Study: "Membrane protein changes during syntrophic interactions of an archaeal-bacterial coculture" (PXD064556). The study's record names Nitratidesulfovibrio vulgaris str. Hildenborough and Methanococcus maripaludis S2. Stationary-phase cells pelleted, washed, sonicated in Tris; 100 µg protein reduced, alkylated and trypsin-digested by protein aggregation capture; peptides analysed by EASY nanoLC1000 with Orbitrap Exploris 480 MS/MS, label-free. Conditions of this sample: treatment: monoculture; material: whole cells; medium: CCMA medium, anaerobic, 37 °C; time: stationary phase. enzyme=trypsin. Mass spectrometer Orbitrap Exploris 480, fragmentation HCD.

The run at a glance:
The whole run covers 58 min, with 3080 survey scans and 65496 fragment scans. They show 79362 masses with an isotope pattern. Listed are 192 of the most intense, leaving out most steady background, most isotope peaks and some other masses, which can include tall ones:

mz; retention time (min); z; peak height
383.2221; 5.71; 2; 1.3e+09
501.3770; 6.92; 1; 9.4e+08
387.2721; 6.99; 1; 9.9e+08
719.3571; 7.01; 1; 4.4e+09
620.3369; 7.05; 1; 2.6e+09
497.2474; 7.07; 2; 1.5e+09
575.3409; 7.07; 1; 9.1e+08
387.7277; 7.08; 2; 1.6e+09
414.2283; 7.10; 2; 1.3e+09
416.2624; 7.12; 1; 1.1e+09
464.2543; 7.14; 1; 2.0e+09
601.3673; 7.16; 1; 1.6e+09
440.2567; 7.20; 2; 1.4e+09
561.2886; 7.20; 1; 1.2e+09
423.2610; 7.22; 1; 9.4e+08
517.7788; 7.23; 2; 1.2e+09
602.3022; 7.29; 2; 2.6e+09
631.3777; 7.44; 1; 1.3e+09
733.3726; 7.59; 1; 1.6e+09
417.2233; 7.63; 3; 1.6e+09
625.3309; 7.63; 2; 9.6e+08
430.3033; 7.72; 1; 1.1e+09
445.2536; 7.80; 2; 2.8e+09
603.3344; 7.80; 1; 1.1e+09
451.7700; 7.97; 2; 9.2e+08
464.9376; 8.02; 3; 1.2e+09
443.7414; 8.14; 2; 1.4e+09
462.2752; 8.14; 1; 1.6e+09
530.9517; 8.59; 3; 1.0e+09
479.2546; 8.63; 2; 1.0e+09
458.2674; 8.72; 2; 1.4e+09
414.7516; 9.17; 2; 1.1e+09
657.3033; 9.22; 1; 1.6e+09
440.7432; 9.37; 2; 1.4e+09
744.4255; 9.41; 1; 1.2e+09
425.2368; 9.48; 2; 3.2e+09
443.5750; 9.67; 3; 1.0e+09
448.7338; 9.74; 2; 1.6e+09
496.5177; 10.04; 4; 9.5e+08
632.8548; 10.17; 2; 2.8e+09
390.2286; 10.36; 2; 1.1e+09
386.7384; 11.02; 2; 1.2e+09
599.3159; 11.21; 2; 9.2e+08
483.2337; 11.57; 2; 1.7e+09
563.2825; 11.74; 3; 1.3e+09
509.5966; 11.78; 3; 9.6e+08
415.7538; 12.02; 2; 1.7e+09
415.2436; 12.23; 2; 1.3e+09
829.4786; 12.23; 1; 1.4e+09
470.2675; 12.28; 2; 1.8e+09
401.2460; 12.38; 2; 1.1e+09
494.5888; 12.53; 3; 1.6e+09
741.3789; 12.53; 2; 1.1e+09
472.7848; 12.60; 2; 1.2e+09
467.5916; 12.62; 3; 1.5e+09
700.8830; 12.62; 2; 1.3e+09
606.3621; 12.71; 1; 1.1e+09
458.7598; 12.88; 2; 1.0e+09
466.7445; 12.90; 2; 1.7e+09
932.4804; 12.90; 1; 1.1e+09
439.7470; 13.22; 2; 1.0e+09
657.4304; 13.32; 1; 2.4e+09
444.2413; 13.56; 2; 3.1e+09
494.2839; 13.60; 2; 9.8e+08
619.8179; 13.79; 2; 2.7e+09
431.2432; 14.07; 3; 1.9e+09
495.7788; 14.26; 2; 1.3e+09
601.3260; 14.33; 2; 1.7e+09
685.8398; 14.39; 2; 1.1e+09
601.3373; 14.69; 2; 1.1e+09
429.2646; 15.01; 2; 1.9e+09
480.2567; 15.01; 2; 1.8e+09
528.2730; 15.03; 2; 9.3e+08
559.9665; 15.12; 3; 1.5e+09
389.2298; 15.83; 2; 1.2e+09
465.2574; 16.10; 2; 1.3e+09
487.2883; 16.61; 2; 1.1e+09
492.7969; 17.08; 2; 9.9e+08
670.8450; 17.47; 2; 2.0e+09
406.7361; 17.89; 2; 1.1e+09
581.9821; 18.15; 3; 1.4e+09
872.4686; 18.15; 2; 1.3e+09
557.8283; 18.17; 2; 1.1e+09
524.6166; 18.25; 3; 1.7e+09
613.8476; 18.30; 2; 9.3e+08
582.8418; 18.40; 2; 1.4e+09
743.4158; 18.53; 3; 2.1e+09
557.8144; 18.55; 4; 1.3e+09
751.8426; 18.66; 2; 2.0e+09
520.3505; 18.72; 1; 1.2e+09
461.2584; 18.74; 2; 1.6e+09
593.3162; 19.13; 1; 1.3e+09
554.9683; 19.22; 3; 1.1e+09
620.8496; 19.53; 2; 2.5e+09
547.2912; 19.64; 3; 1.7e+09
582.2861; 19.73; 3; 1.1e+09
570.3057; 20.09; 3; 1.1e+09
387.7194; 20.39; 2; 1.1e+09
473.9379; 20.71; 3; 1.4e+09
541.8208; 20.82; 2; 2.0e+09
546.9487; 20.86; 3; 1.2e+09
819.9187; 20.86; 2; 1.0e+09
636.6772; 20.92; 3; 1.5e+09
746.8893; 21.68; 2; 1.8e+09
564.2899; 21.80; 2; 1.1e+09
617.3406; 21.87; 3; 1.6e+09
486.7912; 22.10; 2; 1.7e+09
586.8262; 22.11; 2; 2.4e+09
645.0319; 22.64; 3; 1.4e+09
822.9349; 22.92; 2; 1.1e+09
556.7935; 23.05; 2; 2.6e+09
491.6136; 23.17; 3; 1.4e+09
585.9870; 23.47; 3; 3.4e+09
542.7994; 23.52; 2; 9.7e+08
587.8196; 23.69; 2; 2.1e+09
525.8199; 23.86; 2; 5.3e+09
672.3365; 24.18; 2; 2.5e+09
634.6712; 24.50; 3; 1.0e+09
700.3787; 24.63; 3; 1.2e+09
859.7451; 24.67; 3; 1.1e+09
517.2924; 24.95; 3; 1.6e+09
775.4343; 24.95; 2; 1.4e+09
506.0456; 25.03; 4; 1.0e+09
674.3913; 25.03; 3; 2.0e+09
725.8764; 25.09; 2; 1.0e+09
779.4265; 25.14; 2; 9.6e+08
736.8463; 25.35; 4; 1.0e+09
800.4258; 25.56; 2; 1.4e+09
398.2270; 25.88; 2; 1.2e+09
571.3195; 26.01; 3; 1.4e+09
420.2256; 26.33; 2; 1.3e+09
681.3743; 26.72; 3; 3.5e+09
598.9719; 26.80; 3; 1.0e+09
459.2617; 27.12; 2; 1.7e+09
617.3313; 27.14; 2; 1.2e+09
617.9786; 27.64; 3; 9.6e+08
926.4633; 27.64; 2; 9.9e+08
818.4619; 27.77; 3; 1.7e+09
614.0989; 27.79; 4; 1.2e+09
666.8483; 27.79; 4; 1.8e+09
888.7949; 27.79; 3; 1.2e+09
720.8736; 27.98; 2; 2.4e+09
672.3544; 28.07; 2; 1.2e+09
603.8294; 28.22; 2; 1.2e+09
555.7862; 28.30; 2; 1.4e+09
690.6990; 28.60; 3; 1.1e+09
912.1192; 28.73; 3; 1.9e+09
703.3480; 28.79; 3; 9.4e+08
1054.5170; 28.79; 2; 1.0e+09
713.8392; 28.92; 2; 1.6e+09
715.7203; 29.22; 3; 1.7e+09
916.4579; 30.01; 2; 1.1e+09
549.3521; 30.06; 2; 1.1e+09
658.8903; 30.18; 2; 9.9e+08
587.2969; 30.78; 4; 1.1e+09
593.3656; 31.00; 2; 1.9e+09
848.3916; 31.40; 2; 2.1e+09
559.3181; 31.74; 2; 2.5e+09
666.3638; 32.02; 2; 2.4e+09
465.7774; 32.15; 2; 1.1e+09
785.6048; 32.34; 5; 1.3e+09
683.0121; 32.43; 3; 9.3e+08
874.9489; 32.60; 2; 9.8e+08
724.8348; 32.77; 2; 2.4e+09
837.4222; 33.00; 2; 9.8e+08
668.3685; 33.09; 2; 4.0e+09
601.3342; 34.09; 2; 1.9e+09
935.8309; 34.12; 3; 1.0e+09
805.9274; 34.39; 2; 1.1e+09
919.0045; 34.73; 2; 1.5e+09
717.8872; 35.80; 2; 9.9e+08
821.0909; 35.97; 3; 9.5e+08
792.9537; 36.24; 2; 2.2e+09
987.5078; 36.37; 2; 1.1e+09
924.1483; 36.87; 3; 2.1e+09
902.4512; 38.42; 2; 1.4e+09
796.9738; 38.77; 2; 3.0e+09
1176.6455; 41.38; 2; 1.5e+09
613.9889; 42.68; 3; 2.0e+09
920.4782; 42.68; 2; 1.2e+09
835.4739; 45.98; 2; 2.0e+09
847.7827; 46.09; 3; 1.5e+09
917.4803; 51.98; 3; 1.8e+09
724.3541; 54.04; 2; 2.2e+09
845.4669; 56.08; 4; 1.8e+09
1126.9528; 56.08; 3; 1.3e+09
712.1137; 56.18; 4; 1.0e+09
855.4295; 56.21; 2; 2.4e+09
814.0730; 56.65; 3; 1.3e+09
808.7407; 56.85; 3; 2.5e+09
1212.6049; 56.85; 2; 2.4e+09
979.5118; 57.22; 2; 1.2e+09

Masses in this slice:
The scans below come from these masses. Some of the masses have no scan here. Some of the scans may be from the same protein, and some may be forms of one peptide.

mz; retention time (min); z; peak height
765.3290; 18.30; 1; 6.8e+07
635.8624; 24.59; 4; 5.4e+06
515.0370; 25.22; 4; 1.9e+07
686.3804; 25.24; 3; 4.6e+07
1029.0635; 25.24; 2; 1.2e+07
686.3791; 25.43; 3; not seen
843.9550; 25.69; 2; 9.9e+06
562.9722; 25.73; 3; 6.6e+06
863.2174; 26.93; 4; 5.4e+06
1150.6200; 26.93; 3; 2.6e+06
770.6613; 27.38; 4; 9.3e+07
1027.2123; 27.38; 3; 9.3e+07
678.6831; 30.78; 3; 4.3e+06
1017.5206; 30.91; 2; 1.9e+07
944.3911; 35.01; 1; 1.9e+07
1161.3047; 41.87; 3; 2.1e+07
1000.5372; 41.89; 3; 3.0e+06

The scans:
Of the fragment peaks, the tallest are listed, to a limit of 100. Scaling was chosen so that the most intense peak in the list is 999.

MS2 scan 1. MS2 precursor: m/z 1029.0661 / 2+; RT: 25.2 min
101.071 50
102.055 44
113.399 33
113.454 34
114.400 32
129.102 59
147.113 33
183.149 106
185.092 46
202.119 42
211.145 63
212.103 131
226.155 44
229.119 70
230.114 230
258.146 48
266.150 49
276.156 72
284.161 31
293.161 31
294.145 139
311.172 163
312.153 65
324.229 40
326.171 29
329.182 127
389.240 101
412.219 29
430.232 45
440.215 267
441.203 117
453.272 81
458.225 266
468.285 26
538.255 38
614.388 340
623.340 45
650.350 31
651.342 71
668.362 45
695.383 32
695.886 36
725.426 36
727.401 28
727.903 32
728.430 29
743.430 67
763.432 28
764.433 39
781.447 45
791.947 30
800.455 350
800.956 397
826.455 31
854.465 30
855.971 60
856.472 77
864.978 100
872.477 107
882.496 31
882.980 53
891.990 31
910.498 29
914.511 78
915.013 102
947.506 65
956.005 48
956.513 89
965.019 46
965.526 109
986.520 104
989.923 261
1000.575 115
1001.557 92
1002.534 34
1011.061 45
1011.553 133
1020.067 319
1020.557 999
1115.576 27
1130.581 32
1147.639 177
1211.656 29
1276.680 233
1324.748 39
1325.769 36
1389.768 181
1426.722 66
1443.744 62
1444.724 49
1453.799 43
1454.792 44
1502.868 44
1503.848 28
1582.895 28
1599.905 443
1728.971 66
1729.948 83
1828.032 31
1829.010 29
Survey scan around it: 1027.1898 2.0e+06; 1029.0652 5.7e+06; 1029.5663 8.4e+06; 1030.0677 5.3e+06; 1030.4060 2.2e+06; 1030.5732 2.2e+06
Possible peptides:
  QTVEPIIEFKEEPKIEK, probability 99%
Protein: Flagella accessory protein D (flaD, Q6LWN9)
Interpreted peaks: 147.113 y1, 276.156 y2, 389.240 y3, 614.388 y5, 743.430 y6, 872.477 y7, 1000.575 y8, 1147.639 y9, 1276.680 y10, 1389.768 y11, 695.383 y11^2, 1599.905 y13, 800.455 y13^2, 864.978 y14^2, 1828.032 y15, 914.511 y15^2, 230.114 b2, 329.182 b3, 458.225 b4, 668.362 b6, 781.447 b7, 910.498 b8, 1443.744 b12, 956.005 b16^2, 129.102 y1-18, 258.146 y2-18, 725.426 y6-18, 854.465 y7-18, 791.947 y13-17^2, 855.971 y14-18^2, 856.472 y14-17^2, 956.513 y16-17^2, 212.103 b2-18, 311.172 b3-18, 312.153 b3-17, 440.215 b4-18, 441.203 b4-17, 538.255 b5-17, 650.350 b6-18, 651.342 b6-17, 763.432 b7-18, 1426.722 b12-17, 882.980 b15-17^2, 947.506 b16-17^2, 101.071 a1, 202.119 a2, 430.232 a4, 882.496 a8, 1020.067 precursor-18^2, 1020.557 precursor-17^2, 183.149 internal PI-28, 211.145 internal PI, 226.155 internal PK, 229.119 internal VE, 324.229 internal PII, 326.171 internal VEP, 453.272 internal EPII, 468.285 internal EPKI, 728.430 internal PIIEFK, 102.055 Imm-E, 695.886 y11^2 iso1, 800.956 y13^2 iso1, 915.013 y15^2 iso1

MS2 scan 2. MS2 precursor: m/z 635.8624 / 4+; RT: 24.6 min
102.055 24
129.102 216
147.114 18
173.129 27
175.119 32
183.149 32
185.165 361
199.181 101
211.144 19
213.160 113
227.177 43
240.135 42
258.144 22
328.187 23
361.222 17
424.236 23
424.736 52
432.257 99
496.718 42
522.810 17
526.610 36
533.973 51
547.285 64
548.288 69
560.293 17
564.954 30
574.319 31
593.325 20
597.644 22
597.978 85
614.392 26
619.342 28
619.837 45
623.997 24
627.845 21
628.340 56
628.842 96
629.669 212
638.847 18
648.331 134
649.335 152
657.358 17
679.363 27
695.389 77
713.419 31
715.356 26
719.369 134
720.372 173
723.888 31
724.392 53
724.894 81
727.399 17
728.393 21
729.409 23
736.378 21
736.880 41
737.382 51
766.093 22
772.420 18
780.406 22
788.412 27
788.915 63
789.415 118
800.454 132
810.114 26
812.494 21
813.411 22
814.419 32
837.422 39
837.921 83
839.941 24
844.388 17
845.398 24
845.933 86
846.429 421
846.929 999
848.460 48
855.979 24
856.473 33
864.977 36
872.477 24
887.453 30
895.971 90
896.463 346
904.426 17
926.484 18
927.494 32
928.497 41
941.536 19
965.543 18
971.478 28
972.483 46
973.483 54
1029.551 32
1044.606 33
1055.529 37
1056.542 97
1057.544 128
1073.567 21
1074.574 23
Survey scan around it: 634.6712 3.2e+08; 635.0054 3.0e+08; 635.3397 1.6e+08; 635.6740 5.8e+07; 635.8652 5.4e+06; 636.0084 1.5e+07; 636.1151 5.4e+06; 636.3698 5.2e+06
Compared with scan 1, this peptide measures about 483.30 Da heavier. Recurring here: that scan's y1, y5, y7, y11^2, y13^2 and y14^2. Moved by the same mass: scan 1's b2 to 713.419 (b6 here), b3 to 812.494 (b7 here), b4 to 941.536 (b8 here).
Possible peptides:
  IIEKQTVEPIIEFKEEPKIEK, probability 90%
Protein: Flagella accessory protein D (flaD, Q6LWN9)
Interpreted peaks: 147.114 y1, 614.392 y5, 872.477 y7, 574.319 y9^2, 638.847 y10^2, 695.389 y11^2, 800.454 y13^2, 533.973 y13^3, 864.977 y14^2, 227.177 b2, 713.419 b6, 812.494 b7, 941.536 b8, 129.102 y1-18, 258.144 y2-18, 855.979 y14-18^2, 856.473 y14-17^2, 199.181 a2, 102.055 Imm-E
Probably co-isolated: LVDEARELEKATDAVSR (3+), giving 175.119 y1, 213.160 b2, 328.187 b3, 361.222 y3, 432.257 y4, 547.285 y5, 648.331 y6, 719.369 y7, 813.411 b7

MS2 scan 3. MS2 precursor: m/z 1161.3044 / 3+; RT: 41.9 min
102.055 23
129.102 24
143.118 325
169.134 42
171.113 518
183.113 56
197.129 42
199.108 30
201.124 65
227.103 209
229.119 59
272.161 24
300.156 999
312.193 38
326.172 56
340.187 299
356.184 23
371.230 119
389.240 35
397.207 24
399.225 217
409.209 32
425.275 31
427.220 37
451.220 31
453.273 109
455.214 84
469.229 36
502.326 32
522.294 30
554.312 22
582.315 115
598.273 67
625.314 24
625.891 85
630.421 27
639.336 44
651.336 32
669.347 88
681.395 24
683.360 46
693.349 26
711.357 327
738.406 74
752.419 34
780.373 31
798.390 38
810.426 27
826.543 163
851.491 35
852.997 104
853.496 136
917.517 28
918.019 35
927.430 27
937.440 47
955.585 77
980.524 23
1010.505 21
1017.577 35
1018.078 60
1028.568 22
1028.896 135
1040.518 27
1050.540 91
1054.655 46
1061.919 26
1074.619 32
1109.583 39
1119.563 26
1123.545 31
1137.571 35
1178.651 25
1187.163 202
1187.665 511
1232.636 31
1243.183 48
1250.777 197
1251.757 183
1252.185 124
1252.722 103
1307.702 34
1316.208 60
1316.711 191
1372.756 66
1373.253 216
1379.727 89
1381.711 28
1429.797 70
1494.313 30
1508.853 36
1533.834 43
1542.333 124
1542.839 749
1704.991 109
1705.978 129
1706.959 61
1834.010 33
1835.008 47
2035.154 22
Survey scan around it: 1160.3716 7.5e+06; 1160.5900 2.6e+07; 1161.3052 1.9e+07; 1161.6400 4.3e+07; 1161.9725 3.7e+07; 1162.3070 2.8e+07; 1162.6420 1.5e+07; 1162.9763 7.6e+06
Possible peptides:
  AVEVPEIIEEPEISIEPVEEPVVEPVKIIEK, probability 99%
Protein: Flagella accessory protein D (flaD, Q6LWN9)
Interpreted peaks: 389.240 y3, 502.326 y4, 630.421 y5, 826.543 y7, 955.585 y8, 1054.655 y9, 1250.777 y11, 625.891 y11^2, 1508.853 y13, 1704.991 y15, 852.997 y15^2, 917.517 y16^2, 1017.577 y18^2, 1187.163 y21^2, 1316.208 y23^2, 1372.756 y24^2, 1542.333 y27^2, 171.113 b2, 300.156 b3, 399.225 b4, 738.406 b7, 851.491 b8, 980.524 b9, 1109.583 b10, 129.102 y1-18, 371.230 y3-18, 1178.651 y21-17^2, 1243.183 y22-17^2, 1307.702 y23-17^2, 1533.834 y27-17^2, 143.118 a2, 272.161 a3, 169.134 internal VP-28, 183.113 internal IS-18, 197.129 internal VP, 199.108 internal PE-28, 201.124 internal IS, 227.103 internal PE, 229.119 internal VE, 326.172 internal EVP, 340.187 internal PEI, 427.220 internal PEIS, 453.273 internal PEII, 455.214 internal EVPE, 469.229 internal IEEP, 522.294 internal PVVEP, 582.315 internal PEIIE, 651.336 internal PVEEPV, 669.347 internal PEISIE, 711.357 internal PEIIEE, 102.055 Imm-E, 853.496 y15^2 iso1, 918.019 y16^2 iso1, 1018.078 y18^2 iso1, 1187.665 y21^2 iso1

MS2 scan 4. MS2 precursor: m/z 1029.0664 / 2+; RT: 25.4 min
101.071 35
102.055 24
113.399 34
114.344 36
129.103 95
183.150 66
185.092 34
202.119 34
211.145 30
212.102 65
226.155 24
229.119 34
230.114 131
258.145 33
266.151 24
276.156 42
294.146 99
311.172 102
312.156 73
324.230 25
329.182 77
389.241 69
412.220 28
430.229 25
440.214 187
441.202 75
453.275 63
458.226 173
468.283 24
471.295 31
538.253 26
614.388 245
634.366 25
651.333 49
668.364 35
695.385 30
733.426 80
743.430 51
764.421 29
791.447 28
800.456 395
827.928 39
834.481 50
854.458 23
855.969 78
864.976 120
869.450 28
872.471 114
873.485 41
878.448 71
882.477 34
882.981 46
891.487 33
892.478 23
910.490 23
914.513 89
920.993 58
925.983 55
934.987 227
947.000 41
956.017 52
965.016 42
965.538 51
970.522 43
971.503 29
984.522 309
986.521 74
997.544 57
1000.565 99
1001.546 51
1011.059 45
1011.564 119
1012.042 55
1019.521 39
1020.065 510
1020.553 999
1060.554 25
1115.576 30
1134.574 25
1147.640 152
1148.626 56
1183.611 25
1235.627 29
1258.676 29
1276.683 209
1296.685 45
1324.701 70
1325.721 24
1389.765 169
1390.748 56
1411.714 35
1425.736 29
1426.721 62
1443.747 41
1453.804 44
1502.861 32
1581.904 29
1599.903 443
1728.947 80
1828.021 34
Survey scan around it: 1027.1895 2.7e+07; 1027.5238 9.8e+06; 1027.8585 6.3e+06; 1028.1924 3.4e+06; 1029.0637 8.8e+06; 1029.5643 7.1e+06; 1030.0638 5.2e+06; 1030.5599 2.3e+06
The same precursor as scan 1 and at about the same time. The peaks in common include scan 1's y10, y11, y11^2, y13, y13^2, y14^2, y15 and y15^2.
Possible peptides:
  QTVEPIIEFKEEPKIEK, probability 99%
Protein: Flagella accessory protein D (flaD, Q6LWN9)
Interpreted peaks: 276.156 y2, 389.241 y3, 614.388 y5, 743.430 y6, 872.471 y7, 1000.565 y8, 1147.640 y9, 1276.683 y10, 1389.765 y11, 695.385 y11^2, 1502.861 y12, 1599.903 y13, 800.456 y13^2, 1728.947 y14, 864.976 y14^2, 1828.021 y15, 914.513 y15^2, 230.114 b2, 329.182 b3, 458.226 b4, 668.364 b6, 910.490 b8, 1443.747 b12, 891.487 b15^2, 956.017 b16^2, 129.103 y1-18, 258.145 y2-18, 854.458 y7-18, 1258.676 y10-18, 1581.904 y13-18, 791.447 y13-18^2, 855.969 y14-18^2, 212.102 b2-18, 311.172 b3-18, 312.156 b3-17, 440.214 b4-18, 441.202 b4-17, 538.253 b5-17, 651.333 b6-17, 764.421 b7-17, 892.478 b8-18, 1296.685 b11-18, 1425.736 b12-18, 1426.721 b12-17, 882.477 b15-18^2, 882.981 b15-17^2, 947.000 b16-18^2, 101.071 a1, 202.119 a2, 430.229 a4, 1020.065 precursor-18^2, 1020.553 precursor-17^2, 183.150 internal PI-28, 211.145 internal PI, 226.155 internal PK, 229.119 internal VE, 324.230 internal PII, 453.275 internal EPII, 468.283 internal EPKI, 102.055 Imm-E

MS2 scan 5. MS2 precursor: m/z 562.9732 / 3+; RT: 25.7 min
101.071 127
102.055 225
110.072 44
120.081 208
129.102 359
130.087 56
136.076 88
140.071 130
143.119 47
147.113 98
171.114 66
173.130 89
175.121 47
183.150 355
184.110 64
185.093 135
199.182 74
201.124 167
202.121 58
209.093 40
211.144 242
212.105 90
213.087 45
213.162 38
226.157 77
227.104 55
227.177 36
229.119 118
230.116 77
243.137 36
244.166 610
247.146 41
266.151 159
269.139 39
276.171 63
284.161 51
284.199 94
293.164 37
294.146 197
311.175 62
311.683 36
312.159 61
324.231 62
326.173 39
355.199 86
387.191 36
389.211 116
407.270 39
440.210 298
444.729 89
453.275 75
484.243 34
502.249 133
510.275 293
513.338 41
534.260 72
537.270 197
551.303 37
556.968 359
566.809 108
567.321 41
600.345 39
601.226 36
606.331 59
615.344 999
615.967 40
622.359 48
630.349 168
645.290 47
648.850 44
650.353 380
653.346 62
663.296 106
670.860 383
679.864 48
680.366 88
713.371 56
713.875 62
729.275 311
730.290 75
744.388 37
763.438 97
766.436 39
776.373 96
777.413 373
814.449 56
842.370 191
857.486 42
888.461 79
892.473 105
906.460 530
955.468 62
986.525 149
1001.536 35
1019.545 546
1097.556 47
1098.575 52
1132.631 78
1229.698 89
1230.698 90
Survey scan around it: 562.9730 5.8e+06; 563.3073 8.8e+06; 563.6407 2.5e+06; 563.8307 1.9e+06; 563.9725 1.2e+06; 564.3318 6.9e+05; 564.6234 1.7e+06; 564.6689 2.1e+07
Compared with scan 1, the neutral mass is about 370.22 Da lighter. Shared peaks include scan 1's b2 and y1. Moved by the same mass: that scan's y5 to 244.166 (y2 here), y7 to 502.249 (y4 here), y8 to 630.349 (y5 here), y9 to 777.413 (y6 here), y10 to 906.460 (y7 here).
Possible peptides:
  QTVEPIIEFKEEPK, probability 99%
Protein: Flagella accessory protein D (flaD, Q6LWN9)
Interpreted peaks: 147.113 y1, 244.166 y2, 502.249 y4, 630.349 y5, 777.413 y6, 389.211 y6^2, 906.460 y7, 1019.545 y8, 510.275 y8^2, 1132.631 y9, 566.809 y9^2, 1229.698 y10, 615.344 y10^2, 679.864 y11^2, 230.116 b2, 129.102 y1-18, 130.087 y1-17, 226.157 y2-18, 355.199 y3-18, 484.243 y4-18, 888.461 y7-18, 444.729 y7-18^2, 1001.536 y8-18, 606.331 y10-18^2, 670.860 y11-18^2, 212.105 b2-18, 213.087 b2-17, 311.175 b3-18, 312.159 b3-17, 440.210 b4-18, 537.270 b5-18, 650.353 b6-18, 763.438 b7-18, 892.473 b8-18, 648.850 b11-18^2, 713.371 b12-18^2, 101.071 a1, 202.121 a2, 556.968 precursor-18^3, 173.130 internal TV-28, 183.150 internal PI-28, 199.182 internal II-28, 201.124 internal TV, 209.093 internal EP-18, 211.144 internal PI, 227.104 internal EP, 227.177 internal II, 229.119 internal VE, 276.171 internal FK, 324.231 internal PII, 326.173 internal VEP, 387.191 internal KEE, 453.275 internal EPII, 534.260 internal EFKE, 600.345 internal PIIEF, 102.055 Imm-E, 120.081 Imm-F, 713.875 b12-18^2 iso1, 1230.698 y10 iso1

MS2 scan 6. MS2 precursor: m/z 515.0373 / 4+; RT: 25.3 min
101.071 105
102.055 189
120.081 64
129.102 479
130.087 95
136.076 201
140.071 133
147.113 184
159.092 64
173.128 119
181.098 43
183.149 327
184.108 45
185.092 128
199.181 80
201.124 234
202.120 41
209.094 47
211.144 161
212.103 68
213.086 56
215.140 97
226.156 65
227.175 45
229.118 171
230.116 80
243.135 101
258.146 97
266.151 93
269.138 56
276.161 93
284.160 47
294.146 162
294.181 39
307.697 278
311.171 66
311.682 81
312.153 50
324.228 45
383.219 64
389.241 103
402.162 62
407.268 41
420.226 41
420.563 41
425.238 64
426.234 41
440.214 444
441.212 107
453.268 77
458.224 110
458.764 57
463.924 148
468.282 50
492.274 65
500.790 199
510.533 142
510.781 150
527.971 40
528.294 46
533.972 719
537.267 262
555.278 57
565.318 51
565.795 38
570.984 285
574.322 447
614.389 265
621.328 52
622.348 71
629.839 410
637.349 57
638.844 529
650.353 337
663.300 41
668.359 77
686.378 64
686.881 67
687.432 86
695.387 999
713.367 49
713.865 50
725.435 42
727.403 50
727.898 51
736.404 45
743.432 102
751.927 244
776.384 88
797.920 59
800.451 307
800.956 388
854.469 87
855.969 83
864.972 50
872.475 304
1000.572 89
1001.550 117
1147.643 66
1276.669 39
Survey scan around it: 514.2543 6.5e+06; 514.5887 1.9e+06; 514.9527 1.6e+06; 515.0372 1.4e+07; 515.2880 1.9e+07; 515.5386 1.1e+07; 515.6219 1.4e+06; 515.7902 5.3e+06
Same neutral mass as scan 4, at another charge and at about the same time. The peaks in common include scan 4's y6, y7, y8, y9, y10, y11^2, y13^2 and y14^2.
Possible peptides:
  QTVEPIIEFKEEPKIEK, probability 99%
Protein: Flagella accessory protein D (flaD, Q6LWN9)
Interpreted peaks: 147.113 y1, 389.241 y3, 614.389 y5, 307.697 y5^2, 743.432 y6, 872.475 y7, 1000.572 y8, 500.790 y8^2, 1147.643 y9, 574.322 y9^2, 383.219 y9^3, 1276.669 y10, 638.844 y10^2, 426.234 y10^3, 695.387 y11^2, 463.924 y11^3, 751.927 y12^2, 800.451 y13^2, 533.972 y13^3, 864.972 y14^2, 230.116 b2, 458.224 b4, 555.278 b5, 668.359 b6, 129.102 y1-18, 130.087 y1-17, 258.146 y2-18, 854.469 y7-18, 492.274 y8-17^2, 565.318 y9-18^2, 629.839 y10-18^2, 686.378 y11-18^2, 686.881 y11-17^2, 855.969 y14-18^2, 212.103 b2-18, 213.086 b2-17, 311.171 b3-18, 312.153 b3-17, 440.214 b4-18, 537.267 b5-18, 650.353 b6-18, 713.367 b12-18^2, 713.865 b12-17^2, 101.071 a1, 202.120 a2, 510.533 precursor-18^4, 510.781 precursor-17^4, 173.128 internal TV-28, 183.149 internal PI-28, 199.181 internal II-28, 201.124 internal TV, 211.144 internal PI, 215.140 internal IE-28, 226.156 internal PK, 227.175 internal II, 229.118 internal VE, 243.135 internal IE, 324.228 internal PII, 453.268 internal EPII, 468.282 internal EPKI, 102.055 Imm-E, 120.081 Imm-F, 800.956 y13^2 iso1

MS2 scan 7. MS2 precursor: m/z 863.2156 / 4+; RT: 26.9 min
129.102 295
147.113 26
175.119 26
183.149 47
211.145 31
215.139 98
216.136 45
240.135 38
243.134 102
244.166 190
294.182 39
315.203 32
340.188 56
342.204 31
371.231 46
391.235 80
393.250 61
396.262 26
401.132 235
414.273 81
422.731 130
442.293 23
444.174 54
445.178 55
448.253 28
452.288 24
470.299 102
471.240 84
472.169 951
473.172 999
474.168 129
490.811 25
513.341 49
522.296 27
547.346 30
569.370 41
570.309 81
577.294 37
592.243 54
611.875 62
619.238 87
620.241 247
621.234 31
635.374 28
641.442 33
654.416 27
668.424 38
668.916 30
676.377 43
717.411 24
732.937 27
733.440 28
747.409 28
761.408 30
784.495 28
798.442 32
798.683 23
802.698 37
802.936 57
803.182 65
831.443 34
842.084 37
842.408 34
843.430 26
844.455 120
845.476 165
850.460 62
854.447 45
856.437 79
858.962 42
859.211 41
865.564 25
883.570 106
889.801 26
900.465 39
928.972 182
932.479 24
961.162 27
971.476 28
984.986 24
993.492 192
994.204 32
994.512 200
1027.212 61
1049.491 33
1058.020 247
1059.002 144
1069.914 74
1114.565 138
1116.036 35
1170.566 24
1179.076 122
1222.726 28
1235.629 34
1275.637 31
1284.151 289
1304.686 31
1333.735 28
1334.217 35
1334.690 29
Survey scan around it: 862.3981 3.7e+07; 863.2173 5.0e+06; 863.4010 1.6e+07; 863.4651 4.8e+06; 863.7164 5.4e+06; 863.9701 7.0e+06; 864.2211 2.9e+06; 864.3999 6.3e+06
Possible peptides:
  IEKVVSKVPLEIEEGNNMRPELTPAVETTAR, probability 99%
Protein: Flagella accessory protein D (flaD, Q6LWN9)
Interpreted peaks: 175.119 y1, 448.253 y4, 577.294 y5, 747.409 y7, 844.455 y8, 422.731 y8^2, 843.430 y15^2, 900.465 y16^2, 928.972 y17^2, 993.492 y18^2, 1058.020 y19^2, 1114.565 y20^2, 1179.076 y21^2, 1235.629 y22^2, 1284.151 y23^2, 856.437 y23^3, 961.162 y26^3, 994.204 y27^3, 1027.212 y28^3, 1069.914 y29^3, 243.134 b2, 371.231 b3, 470.299 b4, 569.370 b5, 784.495 b7, 883.570 b8, 442.293 b8^2, 490.811 b9^2, 547.346 b10^2, 1222.726 b11, 611.875 b11^2, 668.424 b12^2, 732.937 b13^2, 984.986 y18-17^2, 1049.491 y19-17^2, 1170.566 y21-17^2, 1275.637 y23-17^2, 452.288 b4-18, 865.564 b8-18, 215.139 a2, 858.962 precursor-17^4, 315.203 internal VSK, 340.188 internal PLE, 414.273 internal KVVS, 733.440 b13^2 iso1, 859.211 precursor-17^4 iso1

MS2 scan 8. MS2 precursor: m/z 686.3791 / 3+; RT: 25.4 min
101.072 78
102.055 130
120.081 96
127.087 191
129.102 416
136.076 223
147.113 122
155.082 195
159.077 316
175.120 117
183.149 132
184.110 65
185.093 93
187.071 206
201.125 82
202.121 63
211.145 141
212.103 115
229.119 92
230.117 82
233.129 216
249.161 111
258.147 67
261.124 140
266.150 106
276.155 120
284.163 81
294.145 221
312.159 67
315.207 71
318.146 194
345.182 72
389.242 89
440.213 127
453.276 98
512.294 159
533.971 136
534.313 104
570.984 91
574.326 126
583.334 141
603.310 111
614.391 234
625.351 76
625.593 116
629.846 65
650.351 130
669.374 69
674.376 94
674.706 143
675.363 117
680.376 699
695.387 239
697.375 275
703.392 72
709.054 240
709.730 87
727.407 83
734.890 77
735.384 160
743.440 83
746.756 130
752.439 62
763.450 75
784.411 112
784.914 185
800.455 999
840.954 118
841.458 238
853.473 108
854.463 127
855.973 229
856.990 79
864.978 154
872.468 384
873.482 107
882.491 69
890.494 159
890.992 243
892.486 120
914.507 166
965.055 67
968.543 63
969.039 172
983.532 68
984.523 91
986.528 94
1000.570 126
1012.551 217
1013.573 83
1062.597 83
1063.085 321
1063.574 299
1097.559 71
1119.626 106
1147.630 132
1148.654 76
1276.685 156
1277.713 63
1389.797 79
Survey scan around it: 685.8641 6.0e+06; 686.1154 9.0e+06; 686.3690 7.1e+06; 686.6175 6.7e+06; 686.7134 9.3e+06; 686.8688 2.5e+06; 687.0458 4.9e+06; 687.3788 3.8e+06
Same neutral mass as scan 1, in a different charge state and at about the same time. Recurring here: scan 1's y7, y8, y9, y10, y11^2, y13^2, y14^2 and y15^2.
Possible peptides:
  QTVEPIIEFKEEPKIEK, probability 99%
Protein: Flagella accessory protein D (flaD, Q6LWN9)
Interpreted peaks: 147.113 y1, 276.155 y2, 389.242 y3, 614.391 y5, 743.440 y6, 872.468 y7, 1000.570 y8, 1147.630 y9, 574.326 y9^2, 1276.685 y10, 695.387 y11^2, 800.455 y13^2, 864.978 y14^2, 914.507 y15^2, 230.117 b2, 129.102 y1-18, 258.147 y2-18, 854.463 y7-18, 983.532 y8-17, 629.846 y10-18^2, 855.973 y14-18^2, 212.103 b2-18, 312.159 b3-17, 440.213 b4-18, 650.351 b6-18, 763.450 b7-18, 892.486 b8-18, 882.491 b15-18^2, 101.072 a1, 202.121 a2, 680.376 precursor-18^3, 102.055 Imm-E, 120.081 Imm-F

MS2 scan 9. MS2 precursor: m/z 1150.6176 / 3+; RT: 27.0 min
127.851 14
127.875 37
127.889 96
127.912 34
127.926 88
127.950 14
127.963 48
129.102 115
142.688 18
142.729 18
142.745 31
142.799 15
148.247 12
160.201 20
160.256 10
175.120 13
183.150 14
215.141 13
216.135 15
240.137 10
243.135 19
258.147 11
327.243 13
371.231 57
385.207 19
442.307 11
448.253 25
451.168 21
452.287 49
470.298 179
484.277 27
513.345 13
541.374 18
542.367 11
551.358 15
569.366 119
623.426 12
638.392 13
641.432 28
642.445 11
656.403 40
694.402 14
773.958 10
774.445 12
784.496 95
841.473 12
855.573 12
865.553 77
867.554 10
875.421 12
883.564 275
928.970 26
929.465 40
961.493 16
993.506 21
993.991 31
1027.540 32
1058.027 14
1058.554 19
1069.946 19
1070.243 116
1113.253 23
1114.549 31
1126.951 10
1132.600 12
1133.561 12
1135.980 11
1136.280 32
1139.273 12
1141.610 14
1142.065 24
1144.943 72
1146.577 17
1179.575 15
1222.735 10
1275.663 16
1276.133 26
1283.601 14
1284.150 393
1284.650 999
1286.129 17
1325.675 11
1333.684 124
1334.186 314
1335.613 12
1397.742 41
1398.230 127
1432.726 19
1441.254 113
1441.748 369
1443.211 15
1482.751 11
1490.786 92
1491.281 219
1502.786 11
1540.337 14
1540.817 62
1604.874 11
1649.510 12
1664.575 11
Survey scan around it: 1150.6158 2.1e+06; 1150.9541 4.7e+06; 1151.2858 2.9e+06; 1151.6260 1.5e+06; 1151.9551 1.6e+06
The same neutral mass as scan 7, at another charge and at about the same time. Shared peaks include that scan's b11, y1, y4, y17^2, y18^2, y19^2, y20^2 and y23^2.
Possible peptides:
  IEKVVSKVPLEIEEGNNMRPELTPAVETTAR, probability 90%
Protein: Flagella accessory protein D (flaD, Q6LWN9)
Interpreted peaks: 175.120 y1, 448.253 y4, 928.970 y17^2, 993.506 y18^2, 1058.027 y19^2, 1114.549 y20^2, 1284.150 y23^2, 1333.684 y24^2, 1397.742 y25^2, 1441.254 y26^2, 1490.786 y27^2, 1540.337 y28^2, 243.135 b2, 371.231 b3, 470.298 b4, 569.366 b5, 656.403 b6, 784.496 b7, 883.564 b8, 1222.735 b11, 1432.726 y26-17^2, 452.287 b4-18, 551.358 b5-18, 638.392 b6-18, 865.553 b8-18, 215.141 a2, 442.307 a4, 541.374 a5, 855.573 a8, 1144.943 precursor-17^3, 327.243 internal KVV, 929.465 y17^2 iso1, 1284.650 y23^2 iso1, 1334.186 y24^2 iso1, 1441.748 y26^2 iso1, 1491.281 y27^2 iso1

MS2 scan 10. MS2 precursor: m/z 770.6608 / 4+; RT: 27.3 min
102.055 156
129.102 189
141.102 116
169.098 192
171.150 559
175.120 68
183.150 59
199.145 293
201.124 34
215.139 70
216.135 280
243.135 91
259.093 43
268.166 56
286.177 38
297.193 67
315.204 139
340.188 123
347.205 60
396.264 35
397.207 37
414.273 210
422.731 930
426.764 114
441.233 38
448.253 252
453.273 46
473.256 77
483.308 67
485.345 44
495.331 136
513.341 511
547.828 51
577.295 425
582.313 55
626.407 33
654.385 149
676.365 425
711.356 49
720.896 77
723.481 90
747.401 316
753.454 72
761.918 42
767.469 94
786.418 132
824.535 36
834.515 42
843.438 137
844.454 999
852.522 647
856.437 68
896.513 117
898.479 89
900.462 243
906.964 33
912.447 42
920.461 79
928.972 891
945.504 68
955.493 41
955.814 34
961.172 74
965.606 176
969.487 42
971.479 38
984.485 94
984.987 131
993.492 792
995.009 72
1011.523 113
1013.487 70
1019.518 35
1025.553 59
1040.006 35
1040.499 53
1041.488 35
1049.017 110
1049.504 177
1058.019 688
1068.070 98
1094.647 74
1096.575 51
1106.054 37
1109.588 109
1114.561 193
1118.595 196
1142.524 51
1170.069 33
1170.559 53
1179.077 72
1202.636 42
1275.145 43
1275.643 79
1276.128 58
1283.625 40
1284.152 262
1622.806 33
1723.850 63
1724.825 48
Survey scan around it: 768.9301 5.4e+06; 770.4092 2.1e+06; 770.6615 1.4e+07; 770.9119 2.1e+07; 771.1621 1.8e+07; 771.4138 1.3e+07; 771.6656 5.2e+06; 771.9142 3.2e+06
Compared with scan 9, this peptide measures about 370.22 Da lighter. Recurring here: scan 9's y1, y4, y17^2, y18^2, y19^2, y20^2 and y23^2. Moved by the same mass: that scan's b5 to 199.145 (b2 here), b7 to 414.273 (b4 here), b8 to 513.341 (b5 here), b11 to 852.522 (b8 here).
Possible peptides:
  VVSKVPLEIEEGNNMRPELTPAVETTAR, probability 99%
Protein: Flagella accessory protein D (flaD, Q6LWN9)
Interpreted peaks: 175.120 y1, 347.205 y3, 448.253 y4, 577.295 y5, 676.365 y6, 747.401 y7, 844.454 y8, 422.731 y8^2, 945.504 y9, 473.256 y9^2, 720.896 y13^2, 786.418 y14^2, 843.438 y15^2, 900.462 y16^2, 928.972 y17^2, 993.492 y18^2, 1058.019 y19^2, 1114.561 y20^2, 1179.077 y21^2, 1284.152 y23^2, 856.437 y23^3, 961.172 y26^3, 199.145 b2, 286.177 b3, 414.273 b4, 513.341 b5, 723.481 b7, 852.522 b8, 426.764 b8^2, 965.606 b9, 483.308 b9^2, 1094.647 b10, 547.828 b10^2, 898.479 b16^2, 1011.523 b18^2, 1068.070 b19^2, 1118.595 b20^2, 1202.636 b22^2, 920.461 y17-17^2, 984.485 y18-18^2, 984.987 y18-17^2, 1049.017 y19-18^2, 1049.504 y19-17^2, 1170.069 y21-18^2, 1170.559 y21-17^2, 1275.145 y23-18^2, 1275.643 y23-17^2, 268.166 b3-18, 396.264 b4-18, 495.331 b5-18, 834.515 b8-18, 1622.806 b15-17, 1109.588 b20-18^2, 171.150 a2, 485.345 a5, 141.102 internal PA-28, 169.098 internal PA, 215.139 internal LT, 216.135 internal SK, 243.135 internal LE, 259.093 internal EE, 297.193 internal VSK-18, 315.204 internal VSK, 340.188 internal PLE, 397.207 internal PAVE, 441.233 internal PELT, 453.273 internal PLEI, 582.313 internal PLEIE, 711.356 internal PLEIEE, 102.055 Imm-E

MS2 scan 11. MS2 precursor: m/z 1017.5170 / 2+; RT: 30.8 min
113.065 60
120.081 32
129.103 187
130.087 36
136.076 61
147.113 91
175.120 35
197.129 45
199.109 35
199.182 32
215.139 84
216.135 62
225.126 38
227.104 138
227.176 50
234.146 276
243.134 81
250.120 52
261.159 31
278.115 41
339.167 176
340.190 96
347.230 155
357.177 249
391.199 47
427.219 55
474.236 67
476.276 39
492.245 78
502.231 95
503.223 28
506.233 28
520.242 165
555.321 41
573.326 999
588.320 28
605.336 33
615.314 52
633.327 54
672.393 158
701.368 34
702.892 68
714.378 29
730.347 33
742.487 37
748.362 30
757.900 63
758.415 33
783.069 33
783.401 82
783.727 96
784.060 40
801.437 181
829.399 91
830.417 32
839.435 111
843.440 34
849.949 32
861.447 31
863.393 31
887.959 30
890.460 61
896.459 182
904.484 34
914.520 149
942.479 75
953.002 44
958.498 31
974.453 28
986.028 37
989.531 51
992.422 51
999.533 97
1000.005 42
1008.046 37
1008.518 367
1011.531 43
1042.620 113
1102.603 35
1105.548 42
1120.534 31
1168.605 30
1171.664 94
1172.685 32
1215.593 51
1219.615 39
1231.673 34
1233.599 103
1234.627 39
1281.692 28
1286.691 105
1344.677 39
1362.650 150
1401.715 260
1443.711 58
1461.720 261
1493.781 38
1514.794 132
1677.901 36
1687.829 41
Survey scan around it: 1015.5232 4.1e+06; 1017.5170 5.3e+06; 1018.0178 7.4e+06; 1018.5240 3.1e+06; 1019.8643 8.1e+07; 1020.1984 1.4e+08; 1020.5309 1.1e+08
Possible peptides:
  ELNYLDDEKIEVPEISK, probability 99%
Protein: Flagella accessory protein D (flaD, Q6LWN9)
Interpreted peaks: 147.113 y1, 234.146 y2, 347.230 y3, 476.276 y4, 573.326 y5, 672.393 y6, 801.437 y7, 914.520 y8, 1042.620 y9, 1171.664 y10, 1286.691 y11, 1401.715 y12, 701.368 y12^2, 1514.794 y13, 757.900 y13^2, 839.435 y14^2, 896.459 y15^2, 953.002 y16^2, 243.134 b2, 357.177 b3, 520.242 b4, 633.327 b5, 748.362 b6, 863.393 b7, 992.422 b8, 1120.534 b9, 1233.599 b10, 1362.650 b11, 1461.720 b12, 1687.829 b14, 129.103 y1-18, 130.087 y1-17, 216.135 y2-18, 555.321 y5-18, 830.417 y14-18^2, 225.126 b2-18, 339.167 b3-18, 502.231 b4-18, 503.223 b4-17, 615.314 b5-18, 730.347 b6-18, 1215.593 b10-18, 1443.711 b12-18, 215.139 a2, 492.245 a4, 605.336 a5, 1008.518 precursor-18^2, 197.129 internal VP, 199.109 internal PE-28, 227.104 internal PE, 250.120 internal NY-28, 278.115 internal NY, 340.190 internal PEI, 391.199 internal LNY, 427.219 internal PEIS, 136.076 Imm-Y

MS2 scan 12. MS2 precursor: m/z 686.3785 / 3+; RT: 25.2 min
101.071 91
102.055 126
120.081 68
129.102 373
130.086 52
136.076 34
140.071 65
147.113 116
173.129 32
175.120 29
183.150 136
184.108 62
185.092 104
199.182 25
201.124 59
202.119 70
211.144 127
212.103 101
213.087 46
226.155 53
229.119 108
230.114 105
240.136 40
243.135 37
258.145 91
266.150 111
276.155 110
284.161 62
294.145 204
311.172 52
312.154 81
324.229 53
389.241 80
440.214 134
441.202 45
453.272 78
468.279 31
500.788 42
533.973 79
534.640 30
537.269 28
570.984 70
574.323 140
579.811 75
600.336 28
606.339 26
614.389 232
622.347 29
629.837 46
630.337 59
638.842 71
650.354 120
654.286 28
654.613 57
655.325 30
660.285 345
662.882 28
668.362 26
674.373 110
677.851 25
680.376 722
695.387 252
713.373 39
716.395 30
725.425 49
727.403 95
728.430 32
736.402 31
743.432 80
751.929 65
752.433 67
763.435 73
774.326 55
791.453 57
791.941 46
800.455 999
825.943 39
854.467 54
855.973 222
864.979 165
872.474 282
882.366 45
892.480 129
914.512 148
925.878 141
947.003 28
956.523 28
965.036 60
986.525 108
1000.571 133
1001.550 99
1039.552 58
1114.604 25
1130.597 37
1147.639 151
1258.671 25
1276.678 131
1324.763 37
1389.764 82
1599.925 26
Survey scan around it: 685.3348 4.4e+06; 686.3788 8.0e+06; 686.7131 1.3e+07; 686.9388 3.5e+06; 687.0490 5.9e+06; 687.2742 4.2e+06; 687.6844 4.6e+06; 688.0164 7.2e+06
Same precursor as scan 8 and at about the same time. The peaks in common include that scan's y8, y9, y9^2, y10, y11^2, y13^2, y14^2 and y15^2.
Possible peptides:
  QTVEPIIEFKEEPKIEK, probability 99%
Protein: Flagella accessory protein D (flaD, Q6LWN9)
Interpreted peaks: 147.113 y1, 276.155 y2, 389.241 y3, 614.389 y5, 743.432 y6, 872.474 y7, 1000.571 y8, 500.788 y8^2, 1147.639 y9, 574.323 y9^2, 1276.678 y10, 638.842 y10^2, 1389.764 y11, 695.387 y11^2, 751.929 y12^2, 800.455 y13^2, 864.979 y14^2, 914.512 y15^2, 965.036 y16^2, 230.114 b2, 668.362 b6, 129.102 y1-18, 130.086 y1-17, 258.145 y2-18, 725.425 y6-18, 854.467 y7-18, 1258.671 y10-18, 629.837 y10-18^2, 630.337 y10-17^2, 791.453 y13-18^2, 791.941 y13-17^2, 855.973 y14-18^2, 956.523 y16-17^2, 212.103 b2-18, 213.087 b2-17, 311.172 b3-18, 312.154 b3-17, 440.214 b4-18, 441.202 b4-17, 537.269 b5-18, 650.354 b6-18, 763.435 b7-18, 892.480 b8-18, 1039.552 b9-18, 713.373 b12-18^2, 825.943 b14-18^2, 947.003 b16-18^2, 101.071 a1, 202.119 a2, 680.376 precursor-18^3, 173.129 internal TV-28, 183.150 internal PI-28, 201.124 internal TV, 211.144 internal PI, 226.155 internal PK, 229.119 internal VE, 243.135 internal IE, 324.229 internal PII, 453.272 internal EPII, 102.055 Imm-E, 120.081 Imm-F, 752.433 y12^2 iso1

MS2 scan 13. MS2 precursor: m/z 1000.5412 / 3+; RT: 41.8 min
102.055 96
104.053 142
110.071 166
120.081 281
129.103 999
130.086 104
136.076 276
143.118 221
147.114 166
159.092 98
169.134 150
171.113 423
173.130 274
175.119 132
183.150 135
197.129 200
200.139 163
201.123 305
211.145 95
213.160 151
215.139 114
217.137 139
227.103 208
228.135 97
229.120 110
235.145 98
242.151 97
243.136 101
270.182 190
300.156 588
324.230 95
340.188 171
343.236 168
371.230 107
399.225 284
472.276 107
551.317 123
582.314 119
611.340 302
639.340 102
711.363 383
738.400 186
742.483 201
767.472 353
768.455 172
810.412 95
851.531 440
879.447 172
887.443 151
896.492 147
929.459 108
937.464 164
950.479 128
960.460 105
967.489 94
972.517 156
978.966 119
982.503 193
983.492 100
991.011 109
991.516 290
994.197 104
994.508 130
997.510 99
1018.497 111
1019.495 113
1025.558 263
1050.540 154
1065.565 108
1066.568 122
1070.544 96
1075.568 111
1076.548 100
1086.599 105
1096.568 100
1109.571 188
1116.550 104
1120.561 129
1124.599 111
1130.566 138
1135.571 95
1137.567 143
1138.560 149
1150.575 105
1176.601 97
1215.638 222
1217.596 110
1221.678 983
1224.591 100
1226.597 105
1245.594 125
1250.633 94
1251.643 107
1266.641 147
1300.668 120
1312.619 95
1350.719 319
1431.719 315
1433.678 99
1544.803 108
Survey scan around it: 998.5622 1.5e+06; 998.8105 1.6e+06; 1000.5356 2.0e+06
Possible peptides:
  AVEVPEIIEEPEISIEPVEEPVVEPVK picked at isotope +1, probability 99%
Protein: Flagella accessory protein D (flaD, Q6LWN9)
Interpreted peaks: 147.114 y1, 343.236 y3, 472.276 y4, 767.472 y7, 896.492 y8, 1025.558 y9, 1124.599 y10, 1221.678 y11, 611.340 y11^2, 1350.719 y12, 1300.668 y23^2, 171.113 b2, 300.156 b3, 399.225 b4, 738.400 b7, 1109.571 b10, 129.103 y1-18, 130.086 y1-17, 1065.565 y19-18^2, 143.118 a2, 371.230 a4, 994.197 precursor-18^3, 994.508 precursor-17^3, 340.188 internal PEI, 582.314 internal PEIIE, 102.055 Imm-E

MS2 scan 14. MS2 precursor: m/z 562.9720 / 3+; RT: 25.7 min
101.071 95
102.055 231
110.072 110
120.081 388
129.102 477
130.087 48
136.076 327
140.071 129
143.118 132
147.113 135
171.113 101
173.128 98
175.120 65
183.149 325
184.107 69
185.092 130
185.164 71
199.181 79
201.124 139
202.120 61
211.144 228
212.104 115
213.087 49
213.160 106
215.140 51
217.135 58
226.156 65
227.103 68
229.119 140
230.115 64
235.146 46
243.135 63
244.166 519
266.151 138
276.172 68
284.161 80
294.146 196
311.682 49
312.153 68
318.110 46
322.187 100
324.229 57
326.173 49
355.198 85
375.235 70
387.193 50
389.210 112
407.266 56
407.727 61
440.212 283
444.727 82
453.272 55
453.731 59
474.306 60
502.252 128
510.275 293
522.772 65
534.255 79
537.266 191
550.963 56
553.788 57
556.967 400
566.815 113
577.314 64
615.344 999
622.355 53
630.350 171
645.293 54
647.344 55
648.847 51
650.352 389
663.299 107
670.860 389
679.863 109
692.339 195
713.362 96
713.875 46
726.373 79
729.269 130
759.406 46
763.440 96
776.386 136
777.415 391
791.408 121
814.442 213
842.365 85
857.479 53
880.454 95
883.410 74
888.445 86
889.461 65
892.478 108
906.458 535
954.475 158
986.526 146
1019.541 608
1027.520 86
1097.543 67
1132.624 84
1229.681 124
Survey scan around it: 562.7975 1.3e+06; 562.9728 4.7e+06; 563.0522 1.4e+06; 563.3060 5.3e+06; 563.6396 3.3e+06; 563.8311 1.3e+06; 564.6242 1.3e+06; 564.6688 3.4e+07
Same precursor as scan 5 and at about the same time. Recurring here: scan 5's y7, y8, y8^2, y9, y9^2, y10, y10^2 and y11^2.
Possible peptides:
  QTVEPIIEFKEEPK, probability 99%
Protein: Flagella accessory protein D (flaD, Q6LWN9)
Interpreted peaks: 147.113 y1, 244.166 y2, 502.252 y4, 630.350 y5, 777.415 y6, 389.210 y6^2, 906.458 y7, 453.731 y7^2, 1019.541 y8, 510.275 y8^2, 1132.624 y9, 566.815 y9^2, 1229.681 y10, 615.344 y10^2, 679.863 y11^2, 230.115 b2, 129.102 y1-18, 130.087 y1-17, 226.156 y2-18, 355.198 y3-18, 759.406 y6-18, 888.445 y7-18, 444.727 y7-18^2, 670.860 y11-18^2, 212.104 b2-18, 213.087 b2-17, 312.153 b3-17, 440.212 b4-18, 537.266 b5-18, 650.352 b6-18, 763.440 b7-18, 892.478 b8-18, 648.847 b11-18^2, 713.362 b12-18^2, 101.071 a1, 202.120 a2, 556.967 precursor-18^3, 173.128 internal TV-28, 183.149 internal PI-28, 201.124 internal TV, 211.144 internal PI, 215.140 internal IE-28, 227.103 internal EP, 229.119 internal VE, 243.135 internal IE, 276.172 internal FK, 324.229 internal PII, 326.173 internal VEP, 453.272 internal EPII, 534.255 internal EFKE, 102.055 Imm-E, 120.081 Imm-F

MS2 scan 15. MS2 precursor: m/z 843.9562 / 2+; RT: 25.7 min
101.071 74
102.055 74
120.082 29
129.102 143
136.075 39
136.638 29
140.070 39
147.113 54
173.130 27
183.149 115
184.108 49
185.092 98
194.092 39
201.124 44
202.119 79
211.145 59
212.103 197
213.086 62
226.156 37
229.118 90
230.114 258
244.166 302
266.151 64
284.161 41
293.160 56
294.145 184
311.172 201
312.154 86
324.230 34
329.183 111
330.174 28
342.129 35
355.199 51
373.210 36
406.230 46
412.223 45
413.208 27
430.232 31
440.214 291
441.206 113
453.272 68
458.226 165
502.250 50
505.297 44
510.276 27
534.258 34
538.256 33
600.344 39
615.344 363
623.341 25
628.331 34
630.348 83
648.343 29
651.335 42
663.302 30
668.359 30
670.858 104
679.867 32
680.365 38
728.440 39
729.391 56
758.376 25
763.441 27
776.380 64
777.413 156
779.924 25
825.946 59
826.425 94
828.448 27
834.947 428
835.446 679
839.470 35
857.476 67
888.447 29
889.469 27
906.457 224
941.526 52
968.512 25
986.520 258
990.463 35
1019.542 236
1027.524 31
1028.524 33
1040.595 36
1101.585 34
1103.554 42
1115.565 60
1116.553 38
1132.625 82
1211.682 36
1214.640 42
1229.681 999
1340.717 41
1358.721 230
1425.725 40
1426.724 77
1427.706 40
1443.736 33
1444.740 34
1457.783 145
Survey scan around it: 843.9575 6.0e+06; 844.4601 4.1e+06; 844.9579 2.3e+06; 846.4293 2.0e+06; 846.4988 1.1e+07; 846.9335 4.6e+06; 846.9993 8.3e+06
The same neutral mass as scan 5, at another charge and at about the same time. Recurring here: scan 5's y6, y7, y8, y8^2, y9, y10, y10^2 and y11^2.
Possible peptides:
  QTVEPIIEFKEEPK, probability 99%
Protein: Flagella accessory protein D (flaD, Q6LWN9)
Interpreted peaks: 147.113 y1, 244.166 y2, 373.210 y3, 502.250 y4, 630.348 y5, 777.413 y6, 906.457 y7, 1019.542 y8, 510.276 y8^2, 1132.625 y9, 1229.681 y10, 615.344 y10^2, 1358.721 y11, 679.867 y11^2, 1457.783 y12, 779.924 y13^2, 230.114 b2, 329.183 b3, 458.226 b4, 668.359 b6, 1443.736 b12, 129.102 y1-18, 226.156 y2-18, 355.199 y3-18, 888.447 y7-18, 1340.717 y11-18, 670.858 y11-18^2, 212.103 b2-18, 213.086 b2-17, 311.172 b3-18, 312.154 b3-17, 440.214 b4-18, 538.256 b5-17, 651.335 b6-17, 763.441 b7-18, 1425.725 b12-18, 1426.724 b12-17, 101.071 a1, 202.119 a2, 430.232 a4, 834.947 precursor-18^2, 835.446 precursor-17^2, 173.130 internal TV-28, 183.149 internal PI-28, 201.124 internal TV, 211.145 internal PI, 229.118 internal VE, 324.230 internal PII, 453.272 internal EPII, 534.258 internal EFKE, 600.344 internal PIIEF, 728.440 internal PIIEFK, 102.055 Imm-E, 120.082 Imm-F, 680.365 y11^2 iso1, 1444.740 b12 iso1
Probably co-isolated: FEDNAAVIVTPEGTPK (2+), giving 628.331 y6, 828.448 y8, 941.526 y9, 1040.595 y10

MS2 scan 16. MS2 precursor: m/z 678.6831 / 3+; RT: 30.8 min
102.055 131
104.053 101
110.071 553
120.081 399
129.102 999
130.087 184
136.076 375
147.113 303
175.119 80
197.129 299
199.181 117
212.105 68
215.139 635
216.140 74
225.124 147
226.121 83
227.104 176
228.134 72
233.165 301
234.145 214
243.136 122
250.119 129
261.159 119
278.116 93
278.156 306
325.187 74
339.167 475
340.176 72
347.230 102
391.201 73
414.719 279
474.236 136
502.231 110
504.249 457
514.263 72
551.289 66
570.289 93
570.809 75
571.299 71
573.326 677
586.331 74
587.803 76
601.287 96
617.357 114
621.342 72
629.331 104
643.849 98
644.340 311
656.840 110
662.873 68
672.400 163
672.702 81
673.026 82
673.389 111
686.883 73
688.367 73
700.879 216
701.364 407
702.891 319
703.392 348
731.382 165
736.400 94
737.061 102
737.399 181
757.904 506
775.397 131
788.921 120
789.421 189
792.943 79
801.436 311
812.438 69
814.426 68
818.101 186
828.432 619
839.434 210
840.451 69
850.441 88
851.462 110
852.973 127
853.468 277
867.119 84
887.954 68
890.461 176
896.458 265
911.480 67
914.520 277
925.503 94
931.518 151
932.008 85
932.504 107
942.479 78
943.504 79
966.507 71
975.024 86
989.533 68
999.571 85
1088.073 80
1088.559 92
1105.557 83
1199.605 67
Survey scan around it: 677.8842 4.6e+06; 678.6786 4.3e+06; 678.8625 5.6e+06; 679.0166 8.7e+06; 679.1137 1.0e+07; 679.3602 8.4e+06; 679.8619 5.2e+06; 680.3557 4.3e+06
The same neutral mass as scan 11, at another charge and at about the same time. The peaks in common include that scan's y5, y6, y7, y8, y12^2, y13^2, y14^2 and y15^2.
Possible peptides:
  ELNYLDDEKIEVPEISK, probability 99%
Protein: Flagella accessory protein D (flaD, Q6LWN9)
Interpreted peaks: 147.113 y1, 234.145 y2, 347.230 y3, 573.326 y5, 672.400 y6, 801.436 y7, 914.520 y8, 586.331 y10^2, 643.849 y11^2, 701.364 y12^2, 757.904 y13^2, 839.434 y14^2, 896.458 y15^2, 243.136 b2, 129.102 y1-18, 130.087 y1-17, 887.954 y15-17^2, 225.124 b2-18, 339.167 b3-18, 502.231 b4-18, 102.055 a1, 215.139 a2, 391.201 internal LNY, 136.076 Imm-Y, 216.140 a2 iso1

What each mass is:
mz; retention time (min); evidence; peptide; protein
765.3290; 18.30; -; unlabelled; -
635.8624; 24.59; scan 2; IIEKQTVEPIIEFKEEPKIEK; flaD
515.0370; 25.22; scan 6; QTVEPIIEFKEEPKIEK; flaD
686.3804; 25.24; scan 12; QTVEPIIEFKEEPKIEK; flaD
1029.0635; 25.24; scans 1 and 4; QTVEPIIEFKEEPKIEK; flaD
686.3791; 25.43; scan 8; QTVEPIIEFKEEPKIEK; flaD
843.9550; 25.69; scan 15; QTVEPIIEFKEEPK; flaD
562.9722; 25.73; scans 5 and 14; QTVEPIIEFKEEPK; flaD
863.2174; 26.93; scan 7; IEKVVSKVPLEIEEGNNMRPELTPAVETTAR; flaD
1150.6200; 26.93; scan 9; IEKVVSKVPLEIEEGNNMRPELTPAVETTAR; flaD
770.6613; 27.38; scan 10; VVSKVPLEIEEGNNMRPELTPAVETTAR; flaD
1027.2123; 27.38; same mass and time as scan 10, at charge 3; VVSKVPLEIEEGNNMRPELTPAVETTAR; flaD
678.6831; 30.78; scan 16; ELNYLDDEKIEVPEISK; flaD
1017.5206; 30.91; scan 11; ELNYLDDEKIEVPEISK; flaD
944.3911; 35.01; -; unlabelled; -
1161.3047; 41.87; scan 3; AVEVPEIIEEPEISIEPVEEPVVEPVKIIEK; flaD
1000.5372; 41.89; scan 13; AVEVPEIIEEPEISIEPVEEPVVEPVK picked at isotope +1; flaD

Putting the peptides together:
- Scans 1, 2, 3, 4, 5, 6, 7, 8, 9, 10, 11, 12, 13, 14, 15 and 16: 8 peptides of Flagella accessory protein D (flaD, Q6LWN9). These scans cover residues 112-204 of its 322 residues.